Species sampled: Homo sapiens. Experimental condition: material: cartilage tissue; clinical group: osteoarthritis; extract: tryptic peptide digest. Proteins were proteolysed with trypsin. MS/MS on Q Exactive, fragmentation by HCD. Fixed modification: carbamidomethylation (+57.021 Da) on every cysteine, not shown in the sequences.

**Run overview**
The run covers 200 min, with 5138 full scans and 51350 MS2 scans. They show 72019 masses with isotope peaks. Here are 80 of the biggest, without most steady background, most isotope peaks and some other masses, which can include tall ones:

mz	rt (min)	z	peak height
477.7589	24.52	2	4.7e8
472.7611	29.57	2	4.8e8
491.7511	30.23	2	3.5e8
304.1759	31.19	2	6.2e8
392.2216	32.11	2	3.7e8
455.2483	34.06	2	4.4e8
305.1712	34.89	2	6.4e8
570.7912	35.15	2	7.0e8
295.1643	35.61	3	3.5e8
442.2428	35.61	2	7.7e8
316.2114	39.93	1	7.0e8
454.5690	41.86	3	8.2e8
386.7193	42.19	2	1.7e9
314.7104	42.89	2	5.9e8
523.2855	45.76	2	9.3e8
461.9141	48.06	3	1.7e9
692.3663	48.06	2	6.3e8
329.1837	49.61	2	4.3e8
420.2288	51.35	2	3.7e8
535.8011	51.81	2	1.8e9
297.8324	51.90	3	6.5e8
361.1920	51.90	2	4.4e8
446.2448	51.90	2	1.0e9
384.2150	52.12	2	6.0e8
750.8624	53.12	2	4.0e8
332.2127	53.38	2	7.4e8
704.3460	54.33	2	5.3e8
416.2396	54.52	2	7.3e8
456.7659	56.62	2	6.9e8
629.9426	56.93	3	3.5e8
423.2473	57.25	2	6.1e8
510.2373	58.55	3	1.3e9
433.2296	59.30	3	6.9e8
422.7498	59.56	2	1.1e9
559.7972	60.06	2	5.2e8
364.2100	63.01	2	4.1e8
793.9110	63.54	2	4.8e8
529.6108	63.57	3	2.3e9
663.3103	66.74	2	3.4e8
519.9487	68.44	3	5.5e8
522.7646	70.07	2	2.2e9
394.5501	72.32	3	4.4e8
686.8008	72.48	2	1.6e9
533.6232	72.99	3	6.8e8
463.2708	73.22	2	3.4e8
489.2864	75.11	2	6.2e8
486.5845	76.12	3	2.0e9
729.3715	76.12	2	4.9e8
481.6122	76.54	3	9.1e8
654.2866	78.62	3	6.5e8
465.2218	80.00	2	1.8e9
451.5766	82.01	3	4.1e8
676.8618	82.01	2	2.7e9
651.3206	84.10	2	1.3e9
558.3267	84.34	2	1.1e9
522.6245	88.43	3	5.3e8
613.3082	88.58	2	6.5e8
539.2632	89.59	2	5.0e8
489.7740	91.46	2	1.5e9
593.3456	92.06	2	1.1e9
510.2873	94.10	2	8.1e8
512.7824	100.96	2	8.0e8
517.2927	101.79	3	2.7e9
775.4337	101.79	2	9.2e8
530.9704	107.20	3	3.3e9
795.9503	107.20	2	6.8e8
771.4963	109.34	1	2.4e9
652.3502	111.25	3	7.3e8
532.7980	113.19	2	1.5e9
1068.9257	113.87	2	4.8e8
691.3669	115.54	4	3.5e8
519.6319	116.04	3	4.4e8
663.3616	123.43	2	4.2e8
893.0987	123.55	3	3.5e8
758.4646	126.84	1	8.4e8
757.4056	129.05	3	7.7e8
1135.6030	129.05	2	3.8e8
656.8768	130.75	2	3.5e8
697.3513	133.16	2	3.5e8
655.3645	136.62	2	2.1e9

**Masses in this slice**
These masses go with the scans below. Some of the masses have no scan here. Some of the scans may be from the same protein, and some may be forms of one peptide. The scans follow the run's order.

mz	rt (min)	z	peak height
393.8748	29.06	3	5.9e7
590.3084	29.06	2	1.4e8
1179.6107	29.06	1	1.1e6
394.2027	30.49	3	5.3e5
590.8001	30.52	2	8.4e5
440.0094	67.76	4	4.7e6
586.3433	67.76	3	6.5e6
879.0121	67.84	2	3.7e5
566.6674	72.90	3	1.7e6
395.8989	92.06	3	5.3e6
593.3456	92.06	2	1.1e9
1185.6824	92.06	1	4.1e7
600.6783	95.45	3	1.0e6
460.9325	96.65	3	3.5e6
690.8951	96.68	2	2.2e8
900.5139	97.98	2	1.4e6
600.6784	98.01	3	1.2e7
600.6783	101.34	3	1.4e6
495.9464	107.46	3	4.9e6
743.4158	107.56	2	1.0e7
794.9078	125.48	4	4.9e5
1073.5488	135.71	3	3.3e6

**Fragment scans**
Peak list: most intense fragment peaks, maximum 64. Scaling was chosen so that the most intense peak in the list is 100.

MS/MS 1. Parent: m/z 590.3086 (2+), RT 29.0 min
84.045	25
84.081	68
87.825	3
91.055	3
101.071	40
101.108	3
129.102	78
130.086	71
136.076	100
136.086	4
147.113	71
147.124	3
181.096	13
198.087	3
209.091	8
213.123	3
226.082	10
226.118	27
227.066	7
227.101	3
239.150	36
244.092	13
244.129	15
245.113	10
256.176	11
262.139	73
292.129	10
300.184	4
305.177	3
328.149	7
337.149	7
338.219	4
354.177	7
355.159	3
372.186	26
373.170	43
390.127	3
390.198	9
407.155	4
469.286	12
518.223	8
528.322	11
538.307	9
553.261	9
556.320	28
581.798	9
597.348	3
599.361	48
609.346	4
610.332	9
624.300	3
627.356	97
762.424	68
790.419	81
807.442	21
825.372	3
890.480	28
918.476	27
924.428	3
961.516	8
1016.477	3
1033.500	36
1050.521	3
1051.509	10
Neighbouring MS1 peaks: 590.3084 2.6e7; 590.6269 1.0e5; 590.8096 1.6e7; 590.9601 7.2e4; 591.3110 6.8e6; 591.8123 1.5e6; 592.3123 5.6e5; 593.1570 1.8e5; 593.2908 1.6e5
Peptide candidates:
- VRVNSAYQDK: very strong, 99%
Fragment ions: {"147.113": "y1", "262.139": "y2", "390.198": "y3", "553.261": "y4", "624.300": "y5", "825.372": "y7", "256.176": "b2", "469.286": "b4", "556.320": "b5", "627.356": "b6", "790.419": "b7", "918.476": "b8", "1033.500": "b9", "129.102": "y1-H2O", "130.086": "y1-NH3", "244.129": "y2-H2O", "245.113": "y2-NH3", "372.186": "y3-H2O", "373.170": "y3-NH3", "239.150": "b2-NH3", "338.219": "b3-NH3", "538.307": "b5-H2O", "609.346": "b6-H2O", "610.332": "b6-NH3", "305.177": "b6-H2O^2", "1016.477": "b9-NH3", "528.322": "a5", "599.361": "a6", "762.424": "a7", "890.480": "a8", "581.798": "precursor-NH3^2", "244.092": "internal QD", "292.129": "internal YQ", "407.155": "internal YQD", "84.045": "immonium Q-NH3", "84.081": "immonium K-NH3", "101.071": "immonium Q", "101.108": "immonium K", "136.076": "immonium Y"}

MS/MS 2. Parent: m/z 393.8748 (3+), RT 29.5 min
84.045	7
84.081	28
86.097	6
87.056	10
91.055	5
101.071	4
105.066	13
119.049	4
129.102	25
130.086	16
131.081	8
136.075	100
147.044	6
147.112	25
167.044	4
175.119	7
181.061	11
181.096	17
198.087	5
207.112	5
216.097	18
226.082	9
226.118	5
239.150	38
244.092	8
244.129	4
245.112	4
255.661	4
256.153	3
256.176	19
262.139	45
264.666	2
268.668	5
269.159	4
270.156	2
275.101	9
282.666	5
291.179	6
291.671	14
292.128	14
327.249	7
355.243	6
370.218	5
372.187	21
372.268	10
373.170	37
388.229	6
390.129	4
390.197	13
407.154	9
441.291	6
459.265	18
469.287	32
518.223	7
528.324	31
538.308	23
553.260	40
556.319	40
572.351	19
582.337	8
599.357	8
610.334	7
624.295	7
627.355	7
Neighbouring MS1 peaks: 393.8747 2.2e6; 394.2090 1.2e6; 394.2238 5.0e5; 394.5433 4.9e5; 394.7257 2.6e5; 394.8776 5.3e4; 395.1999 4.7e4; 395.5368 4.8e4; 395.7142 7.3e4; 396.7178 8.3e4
Same neutral mass as scan 1, in a different charge state. The peaks in common include scan 1's b4, b5, b6, y1, y2, y3, y4 and y5.
Peptide candidates:
- VRVNSAYQDK: very strong, 99%
Fragment ions: {"147.112": "y1", "262.139": "y2", "390.197": "y3", "553.260": "y4", "624.295": "y5", "256.176": "b2", "355.243": "b3", "469.287": "b4", "556.319": "b5", "627.355": "b6", "129.102": "y1-H2O", "130.086": "y1-NH3", "244.129": "y2-H2O", "245.112": "y2-NH3", "372.187": "y3-H2O", "373.170": "y3-NH3", "239.150": "b2-NH3", "538.308": "b5-H2O", "610.334": "b6-NH3", "327.249": "a3", "441.291": "a4", "528.324": "a5", "599.357": "a6", "216.097": "internal QD-CO", "244.092": "internal QD", "292.128": "internal YQ", "370.218": "internal RVN", "407.154": "internal YQD", "84.045": "immonium Q-NH3", "84.081": "immonium K-NH3", "87.056": "immonium N", "101.071": "immonium Q", "136.075": "immonium Y"}

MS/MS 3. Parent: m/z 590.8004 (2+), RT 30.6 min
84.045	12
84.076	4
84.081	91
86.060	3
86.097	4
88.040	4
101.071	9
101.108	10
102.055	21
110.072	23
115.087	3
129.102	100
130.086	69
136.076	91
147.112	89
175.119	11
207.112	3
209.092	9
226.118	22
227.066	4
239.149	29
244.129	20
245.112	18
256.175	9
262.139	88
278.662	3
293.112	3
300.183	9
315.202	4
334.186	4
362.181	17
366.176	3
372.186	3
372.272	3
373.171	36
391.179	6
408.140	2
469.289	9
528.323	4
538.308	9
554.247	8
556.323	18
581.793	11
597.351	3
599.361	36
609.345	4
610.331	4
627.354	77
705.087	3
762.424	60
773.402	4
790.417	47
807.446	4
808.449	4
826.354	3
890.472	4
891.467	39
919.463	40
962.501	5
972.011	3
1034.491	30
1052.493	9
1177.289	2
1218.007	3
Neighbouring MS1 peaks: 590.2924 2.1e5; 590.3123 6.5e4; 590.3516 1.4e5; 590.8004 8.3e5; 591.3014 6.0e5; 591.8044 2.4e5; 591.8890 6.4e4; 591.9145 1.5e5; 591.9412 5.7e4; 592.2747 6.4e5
Relative to scan 1, the neutral mass is about 0.98 Da heavier. Shared peaks include scan 1's b2, b4, b5, b6, b7, y1 and y2. Moved by the same mass: scan 1's b8 to 919.463, b9 to 1034.491, y3 to 391.179, y4 to 554.247, y7 to 826.354.
Peptide candidates:
- VRVNSAYQ[+0.9840]DK: very strong, 99%
Fragment ions: {"147.112": "y1", "262.139": "y2", "391.179": "y3", "554.247": "y4", "826.354": "y7", "256.175": "b2", "469.289": "b4", "556.323": "b5", "278.662": "b5^2", "627.354": "b6", "790.417": "b7", "919.463": "b8", "1034.491": "b9", "129.102": "y1-H2O", "130.086": "y1-NH3", "244.129": "y2-H2O", "245.112": "y2-NH3", "373.171": "y3-H2O", "239.149": "b2-NH3", "538.308": "b5-H2O", "609.345": "b6-H2O", "610.331": "b6-NH3", "773.402": "b7-NH3", "528.323": "a5", "599.361": "a6", "762.424": "a7", "891.467": "a8", "581.793": "precursor-H2O^2", "293.112": "internal YQ[+0.9840]", "372.186": "internal VNSA", "408.140": "internal YQ[+0.9840]D", "84.081": "immonium K-NH3", "88.040": "immonium D", "101.108": "immonium K", "136.076": "immonium Y"}

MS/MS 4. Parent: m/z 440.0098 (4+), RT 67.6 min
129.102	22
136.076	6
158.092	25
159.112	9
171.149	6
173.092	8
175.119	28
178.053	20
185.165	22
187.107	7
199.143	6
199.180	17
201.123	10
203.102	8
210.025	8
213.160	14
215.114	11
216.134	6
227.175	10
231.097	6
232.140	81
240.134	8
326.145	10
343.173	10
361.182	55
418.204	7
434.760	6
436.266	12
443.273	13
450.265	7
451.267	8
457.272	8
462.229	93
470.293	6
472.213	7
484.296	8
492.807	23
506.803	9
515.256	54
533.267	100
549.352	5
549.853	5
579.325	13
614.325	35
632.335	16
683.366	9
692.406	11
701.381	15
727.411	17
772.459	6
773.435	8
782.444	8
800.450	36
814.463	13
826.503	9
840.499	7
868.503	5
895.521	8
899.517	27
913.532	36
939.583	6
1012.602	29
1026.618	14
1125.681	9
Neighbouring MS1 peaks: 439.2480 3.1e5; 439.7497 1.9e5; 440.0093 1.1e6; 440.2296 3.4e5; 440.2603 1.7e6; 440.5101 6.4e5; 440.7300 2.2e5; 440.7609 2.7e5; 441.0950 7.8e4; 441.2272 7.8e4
Peptide candidates:
- VSKEKEVVLLVATEGR: very strong, 99%
Fragment ions: {"175.119": "y1", "232.140": "y2", "361.182": "y3", "462.229": "y4", "533.267": "y5", "632.335": "y6", "187.107": "b2", "701.381": "b6", "800.450": "b7", "899.517": "b8", "450.265": "b8^2", "1012.602": "b9", "506.803": "b9^2", "1125.681": "b10", "158.092": "y1-NH3", "215.114": "y2-NH3", "343.173": "y3-H2O", "515.256": "y5-H2O", "614.325": "y6-H2O", "727.411": "y7-H2O", "840.499": "y8-H2O", "683.366": "b6-H2O", "782.444": "b7-H2O", "159.112": "a2", "772.459": "a7", "171.149": "internal VV-CO", "173.092": "internal AT", "185.165": "internal VL-CO", "199.143": "internal VV", "199.180": "internal LL-CO", "203.102": "internal TE-CO", "213.160": "internal VL", "216.134": "internal SK", "227.175": "internal LL", "231.097": "internal TE"}

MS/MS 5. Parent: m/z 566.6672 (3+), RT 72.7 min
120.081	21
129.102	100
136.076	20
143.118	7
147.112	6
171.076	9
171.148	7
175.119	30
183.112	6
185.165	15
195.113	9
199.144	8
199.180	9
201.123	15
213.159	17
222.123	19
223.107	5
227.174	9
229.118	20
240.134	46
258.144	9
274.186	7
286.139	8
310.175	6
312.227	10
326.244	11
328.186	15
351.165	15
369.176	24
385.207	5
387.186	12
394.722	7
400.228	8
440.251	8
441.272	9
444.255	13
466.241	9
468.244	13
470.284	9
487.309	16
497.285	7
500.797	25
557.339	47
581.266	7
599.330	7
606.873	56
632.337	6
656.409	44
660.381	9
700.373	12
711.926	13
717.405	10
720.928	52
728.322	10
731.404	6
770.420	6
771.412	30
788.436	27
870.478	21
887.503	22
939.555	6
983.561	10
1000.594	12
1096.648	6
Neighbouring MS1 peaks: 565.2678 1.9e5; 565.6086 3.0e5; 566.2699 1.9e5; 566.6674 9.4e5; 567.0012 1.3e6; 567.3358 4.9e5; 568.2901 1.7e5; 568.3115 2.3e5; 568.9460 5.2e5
Peptide candidates:
- EKEVVLLVATEGRVR: very strong, 99%
Fragment ions: {"175.119": "y1", "274.186": "y2", "487.309": "y4", "717.405": "y6", "788.436": "y7", "394.722": "y7^2", "887.503": "y8", "444.255": "y8^2", "1000.594": "y9", "500.797": "y9^2", "557.339": "y10^2", "606.873": "y11^2", "656.409": "y12^2", "720.928": "y13^2", "258.144": "b2", "387.186": "b3", "470.284": "y4-NH3", "599.330": "y5-NH3", "700.373": "y6-NH3", "770.420": "y7-H2O", "771.412": "y7-NH3", "870.478": "y8-NH3", "983.561": "y9-NH3", "1096.648": "y10-NH3", "711.926": "y13-H2O^2", "240.134": "b2-H2O", "369.176": "b3-H2O", "468.244": "b4-H2O", "171.148": "internal VV-CO", "185.165": "internal VL-CO", "199.144": "internal VV", "199.180": "internal LL-CO", "201.123": "internal EV-CO", "213.159": "internal VL", "227.174": "internal LL", "229.118": "internal EV", "310.175": "internal EVV-H2O", "312.227": "internal VVL", "326.244": "internal VLL", "328.186": "internal EVV", "441.272": "internal EVVL"}

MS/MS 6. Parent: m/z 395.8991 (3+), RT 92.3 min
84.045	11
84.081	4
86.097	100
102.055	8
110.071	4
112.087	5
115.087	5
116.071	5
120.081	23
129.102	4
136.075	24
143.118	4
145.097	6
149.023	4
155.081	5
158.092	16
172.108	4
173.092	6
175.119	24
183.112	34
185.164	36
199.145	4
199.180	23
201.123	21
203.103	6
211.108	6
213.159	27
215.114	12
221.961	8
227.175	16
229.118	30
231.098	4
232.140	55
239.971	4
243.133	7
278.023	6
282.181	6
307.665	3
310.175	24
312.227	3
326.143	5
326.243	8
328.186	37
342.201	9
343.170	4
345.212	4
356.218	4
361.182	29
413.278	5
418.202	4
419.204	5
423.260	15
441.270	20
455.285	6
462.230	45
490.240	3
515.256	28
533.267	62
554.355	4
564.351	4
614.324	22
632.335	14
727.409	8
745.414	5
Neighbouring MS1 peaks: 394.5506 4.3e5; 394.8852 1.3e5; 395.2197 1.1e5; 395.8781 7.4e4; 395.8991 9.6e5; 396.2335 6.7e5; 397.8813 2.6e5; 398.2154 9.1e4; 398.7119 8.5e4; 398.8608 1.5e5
Compared with scan 4, the neutral mass is about 571.33 Da lighter. Recurring here: scan 4's y1, y2, y3, y4, y5 and y6. Moved by the same mass: scan 4's b7 to 229.118 (b2 here), b8 to 328.186 (b3 here), b9 to 441.270 (b4 here), b10 to 554.355 (b5 here).
Peptide candidates:
- EVVLLVATEGR: very strong, 99%
Fragment ions: {"175.119": "y1", "232.140": "y2", "361.182": "y3", "462.230": "y4", "533.267": "y5", "632.335": "y6", "745.414": "y7", "229.118": "b2", "328.186": "b3", "441.270": "b4", "554.355": "b5", "158.092": "y1-NH3", "215.114": "y2-NH3", "343.170": "y3-H2O", "515.256": "y5-H2O", "614.324": "y6-H2O", "307.665": "y6-H2O^2", "727.409": "y7-H2O", "211.108": "b2-H2O", "310.175": "b3-H2O", "423.260": "b4-H2O", "102.055": "a1", "201.123": "a2", "413.278": "a4", "145.097": "internal AT-CO", "155.081": "internal AT-H2O", "173.092": "internal AT", "185.164": "internal VL-CO", "199.145": "internal VV", "199.180": "internal LL-CO", "203.103": "internal TE-CO", "213.159": "internal VL", "227.175": "internal LL", "231.098": "internal TE", "312.227": "internal VVL", "326.243": "internal VLL", "84.045": "immonium E-H2O", "86.097": "immonium L/I", "112.087": "immonium R-NH3"}

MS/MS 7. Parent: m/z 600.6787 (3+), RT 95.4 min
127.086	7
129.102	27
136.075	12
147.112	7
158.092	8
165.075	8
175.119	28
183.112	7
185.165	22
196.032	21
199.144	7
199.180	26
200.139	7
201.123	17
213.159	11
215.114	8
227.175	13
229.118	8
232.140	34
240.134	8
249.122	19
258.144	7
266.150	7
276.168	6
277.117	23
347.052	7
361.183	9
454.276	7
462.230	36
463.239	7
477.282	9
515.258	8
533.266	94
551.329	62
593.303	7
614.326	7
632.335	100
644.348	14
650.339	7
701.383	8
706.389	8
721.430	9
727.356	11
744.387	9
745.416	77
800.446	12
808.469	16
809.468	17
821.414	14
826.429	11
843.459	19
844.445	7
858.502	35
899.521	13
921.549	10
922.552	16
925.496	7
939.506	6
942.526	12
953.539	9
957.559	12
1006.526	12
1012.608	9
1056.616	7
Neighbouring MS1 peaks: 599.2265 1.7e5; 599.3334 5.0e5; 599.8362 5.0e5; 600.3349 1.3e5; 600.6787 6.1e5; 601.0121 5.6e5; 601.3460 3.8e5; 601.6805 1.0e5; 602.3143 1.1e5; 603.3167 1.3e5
Compared with scan 4, the neutral mass is about 43.00 Da heavier. The peaks in common include that scan's y1, y2, y3, y4, y5 and y6. Moved by the same mass: that scan's b6 to 744.387, b7 to 843.459, b8 to 942.526.
Peptide candidates:
- VSKEK[+43.0058]EVVLLVATEGR: weak, 50%
- VSK[+43.0058]EKEVVLLVATEGR: very weak, 35%
The fragments leave the site open.
Fragment ions (top candidate): {"175.119": "y1", "232.140": "y2", "361.183": "y3", "462.230": "y4", "533.266": "y5", "632.335": "y6", "745.416": "y7", "858.502": "y8", "744.387": "b6", "843.459": "b7", "942.526": "b8", "158.092": "y1-NH3", "215.114": "y2-NH3", "515.258": "y5-H2O", "614.326": "y6-H2O", "727.356": "b6-NH3", "826.429": "b7-NH3", "925.496": "b8-NH3", "185.165": "internal VL-CO", "199.144": "internal VV", "199.180": "internal LL-CO", "201.123": "internal EV-CO", "213.159": "internal VL", "227.175": "internal LL", "229.118": "internal EV", "240.134": "internal KE-H2O", "258.144": "internal KE"}

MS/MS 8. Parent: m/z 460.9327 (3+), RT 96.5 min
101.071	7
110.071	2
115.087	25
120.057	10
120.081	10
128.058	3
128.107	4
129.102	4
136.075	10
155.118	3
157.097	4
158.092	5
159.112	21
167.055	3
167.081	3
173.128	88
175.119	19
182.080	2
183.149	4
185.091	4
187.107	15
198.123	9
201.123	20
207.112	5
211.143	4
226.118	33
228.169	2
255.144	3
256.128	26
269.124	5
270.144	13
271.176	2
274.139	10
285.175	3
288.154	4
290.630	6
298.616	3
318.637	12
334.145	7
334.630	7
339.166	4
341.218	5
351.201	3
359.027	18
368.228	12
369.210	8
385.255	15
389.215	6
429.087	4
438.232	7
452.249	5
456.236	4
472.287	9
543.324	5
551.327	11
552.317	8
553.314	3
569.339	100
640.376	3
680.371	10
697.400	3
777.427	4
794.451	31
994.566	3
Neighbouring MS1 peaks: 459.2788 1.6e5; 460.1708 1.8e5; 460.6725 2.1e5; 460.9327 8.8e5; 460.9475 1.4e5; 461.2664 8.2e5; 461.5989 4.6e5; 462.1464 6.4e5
Peptide candidates:
- SLSVSIPQPSPLR: very strong, 99%
Fragment ions: {"175.119": "y1", "385.255": "y3", "472.287": "y4", "569.339": "y5", "285.175": "y5^2", "697.400": "y6", "794.451": "y7", "994.566": "y9", "201.123": "b2", "288.154": "b3", "158.092": "y1-NH3", "271.176": "y2-NH3", "368.228": "y3-NH3", "551.327": "y5-H2O", "552.317": "y5-NH3", "680.371": "y6-NH3", "777.427": "y7-NH3", "389.215": "y7-NH3^2", "270.144": "b3-H2O", "369.210": "b4-H2O", "173.128": "a2", "157.097": "internal PS-CO", "159.112": "internal SV-CO", "167.081": "internal PS-H2O", "183.149": "internal IP-CO", "185.091": "internal PS", "187.107": "internal SV", "198.123": "internal PQ-CO", "211.143": "internal IP", "226.118": "internal PQ", "256.128": "internal SVS-H2O", "274.139": "internal SVS", "101.071": "immonium Q"}

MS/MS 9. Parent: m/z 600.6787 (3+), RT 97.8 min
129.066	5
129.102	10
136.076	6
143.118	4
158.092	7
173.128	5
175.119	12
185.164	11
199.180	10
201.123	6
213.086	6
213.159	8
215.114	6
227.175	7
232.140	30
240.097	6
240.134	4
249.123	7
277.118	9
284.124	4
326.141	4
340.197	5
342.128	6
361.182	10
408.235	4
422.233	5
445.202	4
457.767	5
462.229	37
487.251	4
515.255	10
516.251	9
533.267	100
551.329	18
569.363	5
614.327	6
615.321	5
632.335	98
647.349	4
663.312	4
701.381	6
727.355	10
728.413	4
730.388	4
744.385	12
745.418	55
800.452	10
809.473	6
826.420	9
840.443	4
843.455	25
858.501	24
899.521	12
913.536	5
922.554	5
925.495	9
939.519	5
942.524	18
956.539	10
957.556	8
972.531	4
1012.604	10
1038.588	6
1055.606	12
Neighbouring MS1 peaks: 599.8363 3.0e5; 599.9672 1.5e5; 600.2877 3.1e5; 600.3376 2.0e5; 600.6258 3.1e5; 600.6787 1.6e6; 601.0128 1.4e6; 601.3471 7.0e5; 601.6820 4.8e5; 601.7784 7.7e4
Compared with scan 4, the neutral mass is about 43.00 Da heavier. Shared peaks include that scan's y1, y2, y3, y4, y5 and y6. Shifted by that mass: scan 4's b6 to 744.385, b7 to 843.455, b8 to 942.524, b9 to 1055.606.
Peptide candidates:
- VSK[+43.0058]EKEVVLLVATEGR: moderate, 75%
- [+43.0058]-VSKEKEVVLLVATEGR: very weak, 5%
The fragments leave the site open.
Fragment ions (top candidate): {"175.119": "y1", "232.140": "y2", "361.182": "y3", "462.229": "y4", "533.267": "y5", "632.335": "y6", "745.418": "y7", "858.501": "y8", "487.251": "b4", "744.385": "b6", "843.455": "b7", "422.233": "b7^2", "942.524": "b8", "1055.606": "b9", "158.092": "y1-NH3", "215.114": "y2-NH3", "445.202": "y4-NH3", "515.255": "y5-H2O", "614.327": "y6-H2O", "340.197": "b3-H2O", "727.355": "b6-NH3", "826.420": "b7-NH3", "925.495": "b8-NH3", "1038.588": "b9-NH3", "185.164": "internal VL-CO", "199.180": "internal LL-CO", "213.159": "internal VL", "227.175": "internal LL"}

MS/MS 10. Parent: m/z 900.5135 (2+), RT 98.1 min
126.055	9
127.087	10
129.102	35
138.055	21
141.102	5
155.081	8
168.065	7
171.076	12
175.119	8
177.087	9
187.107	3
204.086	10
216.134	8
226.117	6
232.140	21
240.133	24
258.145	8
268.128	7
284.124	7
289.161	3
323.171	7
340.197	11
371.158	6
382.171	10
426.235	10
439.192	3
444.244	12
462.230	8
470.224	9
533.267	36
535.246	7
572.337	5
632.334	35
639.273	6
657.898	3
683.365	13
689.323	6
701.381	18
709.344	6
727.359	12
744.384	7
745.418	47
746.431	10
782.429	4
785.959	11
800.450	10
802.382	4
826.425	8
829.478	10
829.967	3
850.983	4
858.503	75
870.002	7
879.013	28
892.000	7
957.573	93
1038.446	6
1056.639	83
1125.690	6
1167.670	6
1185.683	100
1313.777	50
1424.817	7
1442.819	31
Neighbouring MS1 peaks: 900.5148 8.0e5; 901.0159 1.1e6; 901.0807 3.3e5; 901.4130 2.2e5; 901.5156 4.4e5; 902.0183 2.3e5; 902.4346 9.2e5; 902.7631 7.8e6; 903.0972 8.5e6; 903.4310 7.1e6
Compared with scan 4, the neutral mass is about 43.00 Da heavier. Shared peaks include that scan's y1, y2, y4, y5 and y6. Shifted by that mass: scan 4's b6 to 744.384.
Peptide candidates:
- [+43.0058]-VSKEKEVVLLVATEGR: weak, 55%
- VSK[+43.0058]EKEVVLLVATEGR: very weak, 30%
The fragments leave the site open.
Fragment ions (top candidate): {"175.119": "y1", "232.140": "y2", "462.230": "y4", "533.267": "y5", "632.334": "y6", "745.418": "y7", "858.503": "y8", "957.573": "y9", "1056.639": "y10", "1185.683": "y11", "1313.777": "y12", "1442.819": "y13", "785.959": "y14^2", "829.478": "y15^2", "744.384": "b6", "1167.670": "y11-H2O", "1424.817": "y13-H2O", "340.197": "b3-H2O", "470.224": "b4-NH3", "727.359": "b6-NH3", "826.425": "b7-NH3", "892.000": "precursor-NH3^2", "216.134": "internal SK", "240.133": "internal KE-H2O", "258.145": "internal KE"}

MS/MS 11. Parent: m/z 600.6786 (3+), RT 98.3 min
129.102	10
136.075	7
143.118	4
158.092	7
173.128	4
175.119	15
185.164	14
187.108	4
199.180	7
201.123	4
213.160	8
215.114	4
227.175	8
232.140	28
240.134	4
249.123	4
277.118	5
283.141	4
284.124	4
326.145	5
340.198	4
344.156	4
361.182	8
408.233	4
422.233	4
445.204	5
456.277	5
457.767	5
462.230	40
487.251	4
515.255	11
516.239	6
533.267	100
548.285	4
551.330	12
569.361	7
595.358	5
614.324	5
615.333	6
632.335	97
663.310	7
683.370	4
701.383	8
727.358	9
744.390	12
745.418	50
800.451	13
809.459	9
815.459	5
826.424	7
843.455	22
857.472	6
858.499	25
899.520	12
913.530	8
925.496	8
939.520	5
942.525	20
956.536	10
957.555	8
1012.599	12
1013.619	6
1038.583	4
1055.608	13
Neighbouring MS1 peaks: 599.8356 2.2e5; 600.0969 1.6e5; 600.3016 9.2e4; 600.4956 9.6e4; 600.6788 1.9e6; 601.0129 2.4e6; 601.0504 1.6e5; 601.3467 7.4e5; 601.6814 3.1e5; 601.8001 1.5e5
Against scan 4, the neutral mass is about 43.00 Da heavier. Shared peaks include scan 4's b2, y1, y2, y3, y4, y5 and y6. Moved by the same mass: scan 4's b6 to 744.390, b7 to 843.455, b8 to 942.525, b9 to 1055.608.
Peptide candidates:
- VSK[+43.0058]EKEVVLLVATEGR: moderate, 80%
- VSKEK[+43.0058]EVVLLVATEGR: very weak, 10%
The fragments leave the site open.
Fragment ions (top candidate): {"175.119": "y1", "232.140": "y2", "361.182": "y3", "462.230": "y4", "533.267": "y5", "632.335": "y6", "745.418": "y7", "858.499": "y8", "187.108": "b2", "487.251": "b4", "744.390": "b6", "843.455": "b7", "422.233": "b7^2", "942.525": "b8", "1055.608": "b9", "158.092": "y1-NH3", "215.114": "y2-NH3", "344.156": "y3-NH3", "445.204": "y4-NH3", "515.255": "y5-H2O", "516.239": "y5-NH3", "614.324": "y6-H2O", "340.198": "b3-H2O", "727.358": "b6-NH3", "826.424": "b7-NH3", "925.496": "b8-NH3", "1038.583": "b9-NH3", "815.459": "a7", "185.164": "internal VL-CO", "199.180": "internal LL-CO", "213.160": "internal VL", "227.175": "internal LL"}

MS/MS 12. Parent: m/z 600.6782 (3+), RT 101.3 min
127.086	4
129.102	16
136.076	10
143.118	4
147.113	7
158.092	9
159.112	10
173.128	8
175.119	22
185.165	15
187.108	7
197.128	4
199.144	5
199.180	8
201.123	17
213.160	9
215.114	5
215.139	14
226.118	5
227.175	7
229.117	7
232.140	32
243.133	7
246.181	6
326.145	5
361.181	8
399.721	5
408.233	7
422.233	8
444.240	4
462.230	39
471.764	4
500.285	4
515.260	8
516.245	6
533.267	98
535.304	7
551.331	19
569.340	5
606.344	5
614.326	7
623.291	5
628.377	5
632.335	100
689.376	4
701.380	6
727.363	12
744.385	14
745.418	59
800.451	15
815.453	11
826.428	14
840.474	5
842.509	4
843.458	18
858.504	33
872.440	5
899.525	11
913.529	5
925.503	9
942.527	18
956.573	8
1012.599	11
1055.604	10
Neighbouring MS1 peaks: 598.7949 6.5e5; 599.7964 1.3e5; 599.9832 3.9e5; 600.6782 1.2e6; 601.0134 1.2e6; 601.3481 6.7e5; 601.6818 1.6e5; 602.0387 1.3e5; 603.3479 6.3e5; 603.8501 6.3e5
Relative to scan 4, this peptide measures about 43.00 Da heavier. The peaks in common include that scan's b2, y1, y2, y3, y4, y5 and y6. Shifted by that mass, divided by the ion's charge: that scan's b6 to 744.385, b7 to 843.458, b8 to 942.527, b8^2 to 471.764, b9 to 1055.604.
Peptide candidates:
- VSKEK[+43.0058]EVVLLVATEGR: moderate, 75%
- VSK[+43.0058]EKEVVLLVATEGR: very weak, 15%
The fragments leave the site open.
Fragment ions (top candidate): {"175.119": "y1", "232.140": "y2", "361.181": "y3", "462.230": "y4", "533.267": "y5", "632.335": "y6", "745.418": "y7", "858.504": "y8", "187.108": "b2", "444.240": "b4", "744.385": "b6", "843.458": "b7", "422.233": "b7^2", "942.527": "b8", "471.764": "b8^2", "1055.604": "b9", "158.092": "y1-NH3", "215.114": "y2-NH3", "515.260": "y5-H2O", "516.245": "y5-NH3", "614.326": "y6-H2O", "727.363": "b6-NH3", "826.428": "b7-NH3", "925.503": "b8-NH3", "159.112": "a2", "185.165": "internal VL-CO", "199.144": "internal VV", "199.180": "internal LL-CO", "201.123": "internal EV-CO", "213.160": "internal VL", "227.175": "internal LL", "229.117": "internal EV"}

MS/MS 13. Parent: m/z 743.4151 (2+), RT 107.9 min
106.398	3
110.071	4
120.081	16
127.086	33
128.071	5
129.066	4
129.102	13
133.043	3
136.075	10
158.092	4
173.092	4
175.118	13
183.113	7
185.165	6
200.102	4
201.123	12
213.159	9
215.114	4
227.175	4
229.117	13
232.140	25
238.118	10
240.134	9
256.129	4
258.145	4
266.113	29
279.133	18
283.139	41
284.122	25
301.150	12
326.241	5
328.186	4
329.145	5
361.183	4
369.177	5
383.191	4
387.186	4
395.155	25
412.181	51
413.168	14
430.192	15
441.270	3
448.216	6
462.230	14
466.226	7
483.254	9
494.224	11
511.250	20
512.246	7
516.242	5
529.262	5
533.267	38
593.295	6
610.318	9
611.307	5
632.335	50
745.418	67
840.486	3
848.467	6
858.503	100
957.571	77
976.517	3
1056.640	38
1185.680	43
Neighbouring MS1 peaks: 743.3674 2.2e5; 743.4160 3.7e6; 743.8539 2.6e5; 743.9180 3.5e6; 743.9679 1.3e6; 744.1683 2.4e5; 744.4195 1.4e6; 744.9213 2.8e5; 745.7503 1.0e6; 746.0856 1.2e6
Relative to scan 4, this peptide measures about 271.19 Da lighter. Recurring here: scan 4's y1, y2, y3, y4, y5 and y6. Moved by the same mass: scan 4's b6 to 430.192 (b3 here), b7 to 529.262 (b4 here).
Peptide candidates:
- EK[+43.0058]EVVLLVATEGR: strong, 85%
Fragment ions: {"175.118": "y1", "232.140": "y2", "361.183": "y3", "462.230": "y4", "533.267": "y5", "632.335": "y6", "745.418": "y7", "858.503": "y8", "957.571": "y9", "1056.640": "y10", "1185.680": "y11", "301.150": "b2", "430.192": "b3", "529.262": "b4", "158.092": "y1-NH3", "215.114": "y2-NH3", "516.242": "y5-NH3", "840.486": "y8-H2O", "283.139": "b2-H2O", "284.122": "b2-NH3", "412.181": "b3-H2O", "413.168": "b3-NH3", "511.250": "b4-H2O", "610.318": "b5-H2O", "611.307": "b5-NH3", "173.092": "internal AT", "185.165": "internal VL-CO", "201.123": "internal EV-CO", "213.159": "internal VL", "227.175": "internal LL", "229.117": "internal EV", "326.241": "internal VLL", "328.186": "internal EVV", "441.270": "internal EVVL"}

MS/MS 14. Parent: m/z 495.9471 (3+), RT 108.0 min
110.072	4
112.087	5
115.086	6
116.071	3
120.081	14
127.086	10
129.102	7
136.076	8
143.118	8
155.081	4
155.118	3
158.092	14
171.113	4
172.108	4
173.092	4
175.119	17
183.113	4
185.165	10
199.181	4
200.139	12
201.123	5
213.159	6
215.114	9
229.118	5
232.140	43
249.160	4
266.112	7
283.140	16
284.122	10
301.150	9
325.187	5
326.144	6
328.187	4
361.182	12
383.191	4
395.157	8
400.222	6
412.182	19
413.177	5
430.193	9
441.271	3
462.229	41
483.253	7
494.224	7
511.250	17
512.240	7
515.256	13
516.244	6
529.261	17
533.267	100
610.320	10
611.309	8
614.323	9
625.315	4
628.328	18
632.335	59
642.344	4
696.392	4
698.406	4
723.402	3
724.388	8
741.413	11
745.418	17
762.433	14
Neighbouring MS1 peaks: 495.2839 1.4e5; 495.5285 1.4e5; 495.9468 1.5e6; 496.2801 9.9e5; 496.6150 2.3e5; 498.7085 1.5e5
The same neutral mass as scan 13, at another charge and at about the same time. The peaks in common include scan 13's b4, y1, y2, y3, y4, y5, y6 and y7.
Peptide candidates:
- EK[+43.0058]EVVLLVATEGR: moderate, 75%
- [+43.0058]-EKEVVLLVATEGR: very weak, 10%
The fragments leave the site open.
Fragment ions (top candidate): {"175.119": "y1", "232.140": "y2", "361.182": "y3", "462.229": "y4", "533.267": "y5", "632.335": "y6", "745.418": "y7", "301.150": "b2", "430.193": "b3", "529.261": "b4", "628.328": "b5", "741.413": "b6", "158.092": "y1-NH3", "215.114": "y2-NH3", "515.256": "y5-H2O", "516.244": "y5-NH3", "614.323": "y6-H2O", "283.140": "b2-H2O", "284.122": "b2-NH3", "412.182": "b3-H2O", "511.250": "b4-H2O", "610.320": "b5-H2O", "723.402": "b6-H2O", "724.388": "b6-NH3", "143.118": "internal VA-CO", "155.081": "internal AT-H2O", "171.113": "internal VA", "173.092": "internal AT", "185.165": "internal VL-CO", "201.123": "internal EV-CO", "213.159": "internal VL", "229.118": "internal EV", "328.187": "internal EVV", "441.271": "internal EVVL", "112.087": "immonium R-NH3"}

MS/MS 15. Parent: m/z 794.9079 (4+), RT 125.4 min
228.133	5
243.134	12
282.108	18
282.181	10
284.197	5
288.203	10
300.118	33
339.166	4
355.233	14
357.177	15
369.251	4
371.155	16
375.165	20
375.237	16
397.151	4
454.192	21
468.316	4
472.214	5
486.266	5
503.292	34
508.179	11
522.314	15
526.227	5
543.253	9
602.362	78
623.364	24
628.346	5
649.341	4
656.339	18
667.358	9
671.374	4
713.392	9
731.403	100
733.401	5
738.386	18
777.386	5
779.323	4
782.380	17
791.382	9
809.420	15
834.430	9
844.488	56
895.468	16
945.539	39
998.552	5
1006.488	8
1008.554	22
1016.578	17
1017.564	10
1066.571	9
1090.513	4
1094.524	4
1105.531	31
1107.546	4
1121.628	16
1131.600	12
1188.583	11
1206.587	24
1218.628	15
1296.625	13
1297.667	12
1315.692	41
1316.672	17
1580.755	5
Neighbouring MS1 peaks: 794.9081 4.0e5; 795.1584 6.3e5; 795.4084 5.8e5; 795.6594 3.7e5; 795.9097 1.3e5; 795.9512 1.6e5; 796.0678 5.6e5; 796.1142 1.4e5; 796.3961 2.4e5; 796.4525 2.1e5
Peptide candidates:
- VN[+0.9840]SAYQDKVSLPNYPAIPSDATLEVQSLR: moderate, 75%
- VNSAYQ[+0.9840]DKVSLPNYPAIPSDATLEVQSLR: very weak, 20%
The fragments leave the site open.
Fragment ions (top candidate): {"288.203": "y2", "375.237": "y3", "503.292": "y4", "602.362": "y5", "731.403": "y6", "844.488": "y7", "945.539": "y8", "1016.578": "y9", "1131.600": "y10", "1218.628": "y11", "1315.692": "y12", "779.323": "b7", "1006.488": "b9", "1206.587": "b11", "1580.755": "b14", "486.266": "y4-NH3", "713.392": "y6-H2O", "998.552": "y9-H2O", "1297.667": "y12-H2O", "649.341": "y12-H2O^2", "1188.583": "b11-H2O", "782.380": "b14-NH3^2", "1107.546": "b21-H2O^2", "228.133": "internal VQ", "243.134": "internal LE", "282.108": "internal PSD-H2O", "282.181": "internal PAI", "300.118": "internal PSD", "339.166": "internal EVQ-H2O", "357.177": "internal EVQ", "371.155": "internal PSDA", "375.165": "internal PNY", "543.253": "internal PNYPA", "656.339": "internal PNYPAI"}

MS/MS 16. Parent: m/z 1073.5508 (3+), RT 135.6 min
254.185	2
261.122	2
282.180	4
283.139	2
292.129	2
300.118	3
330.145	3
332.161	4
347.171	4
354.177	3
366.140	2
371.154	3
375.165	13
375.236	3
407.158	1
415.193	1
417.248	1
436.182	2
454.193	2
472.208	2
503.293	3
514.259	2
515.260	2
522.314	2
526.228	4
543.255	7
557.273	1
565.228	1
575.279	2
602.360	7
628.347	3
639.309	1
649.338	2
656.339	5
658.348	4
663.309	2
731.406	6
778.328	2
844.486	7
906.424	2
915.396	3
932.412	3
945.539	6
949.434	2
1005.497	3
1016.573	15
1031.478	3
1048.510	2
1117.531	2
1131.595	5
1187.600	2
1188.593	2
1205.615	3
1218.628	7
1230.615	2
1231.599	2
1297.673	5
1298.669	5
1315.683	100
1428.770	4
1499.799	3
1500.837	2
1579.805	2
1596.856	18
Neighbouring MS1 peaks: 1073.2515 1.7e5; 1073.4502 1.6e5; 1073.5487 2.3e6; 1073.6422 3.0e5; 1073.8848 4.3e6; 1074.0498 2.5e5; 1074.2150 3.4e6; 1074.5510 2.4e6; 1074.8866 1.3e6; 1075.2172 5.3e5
Peptide candidates: no reliable match

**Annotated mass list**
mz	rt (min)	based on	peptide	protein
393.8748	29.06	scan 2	VRVNSAYQDK	ACAN
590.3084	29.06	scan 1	VRVNSAYQDK	ACAN
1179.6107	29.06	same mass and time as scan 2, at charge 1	VRVNSAYQDK	ACAN
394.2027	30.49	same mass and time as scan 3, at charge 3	VRVNSAYQ[+0.9840]DK	ACAN
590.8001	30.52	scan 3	VRVNSAYQ[+0.9840]DK	ACAN
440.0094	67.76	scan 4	VSKEKEVVLLVATEGR	ACAN
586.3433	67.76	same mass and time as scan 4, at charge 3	VSKEKEVVLLVATEGR	ACAN
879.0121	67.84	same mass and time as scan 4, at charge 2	VSKEKEVVLLVATEGR	ACAN
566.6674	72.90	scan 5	EKEVVLLVATEGRVR	ACAN
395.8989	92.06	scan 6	EVVLLVATEGR	ACAN
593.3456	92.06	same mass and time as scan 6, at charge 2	EVVLLVATEGR	ACAN
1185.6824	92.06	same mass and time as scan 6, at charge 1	EVVLLVATEGR	ACAN
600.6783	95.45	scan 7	VSKEK[+43.0058]EVVLLVATEGR (site uncertain)	ACAN
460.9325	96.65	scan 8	SLSVSIPQPSPLR	ACAN
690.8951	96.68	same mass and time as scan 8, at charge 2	SLSVSIPQPSPLR	ACAN
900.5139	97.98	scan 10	[+43.0058]-VSKEKEVVLLVATEGR (site uncertain)	ACAN
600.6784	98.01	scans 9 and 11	VSK[+43.0058]EKEVVLLVATEGR (site uncertain)	ACAN
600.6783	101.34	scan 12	VSKEK[+43.0058]EVVLLVATEGR (site uncertain)	ACAN
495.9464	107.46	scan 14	EK[+43.0058]EVVLLVATEGR (site uncertain)	ACAN
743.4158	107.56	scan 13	EK[+43.0058]EVVLLVATEGR	ACAN
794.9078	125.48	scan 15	VN[+0.9840]SAYQDKVSLPNYPAIPSDATLEVQSLR (site uncertain)	ACAN
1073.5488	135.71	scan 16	not assigned	-

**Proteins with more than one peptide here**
- Scans 1, 2, 3, 4, 5, 6, 7, 8, 9, 10, 11, 12, 13, 14 and 15: 7 peptides of Aggrecan core protein (ACAN, P16112). These scans cover residues 28-40 and 78-124 of its 2530 residues.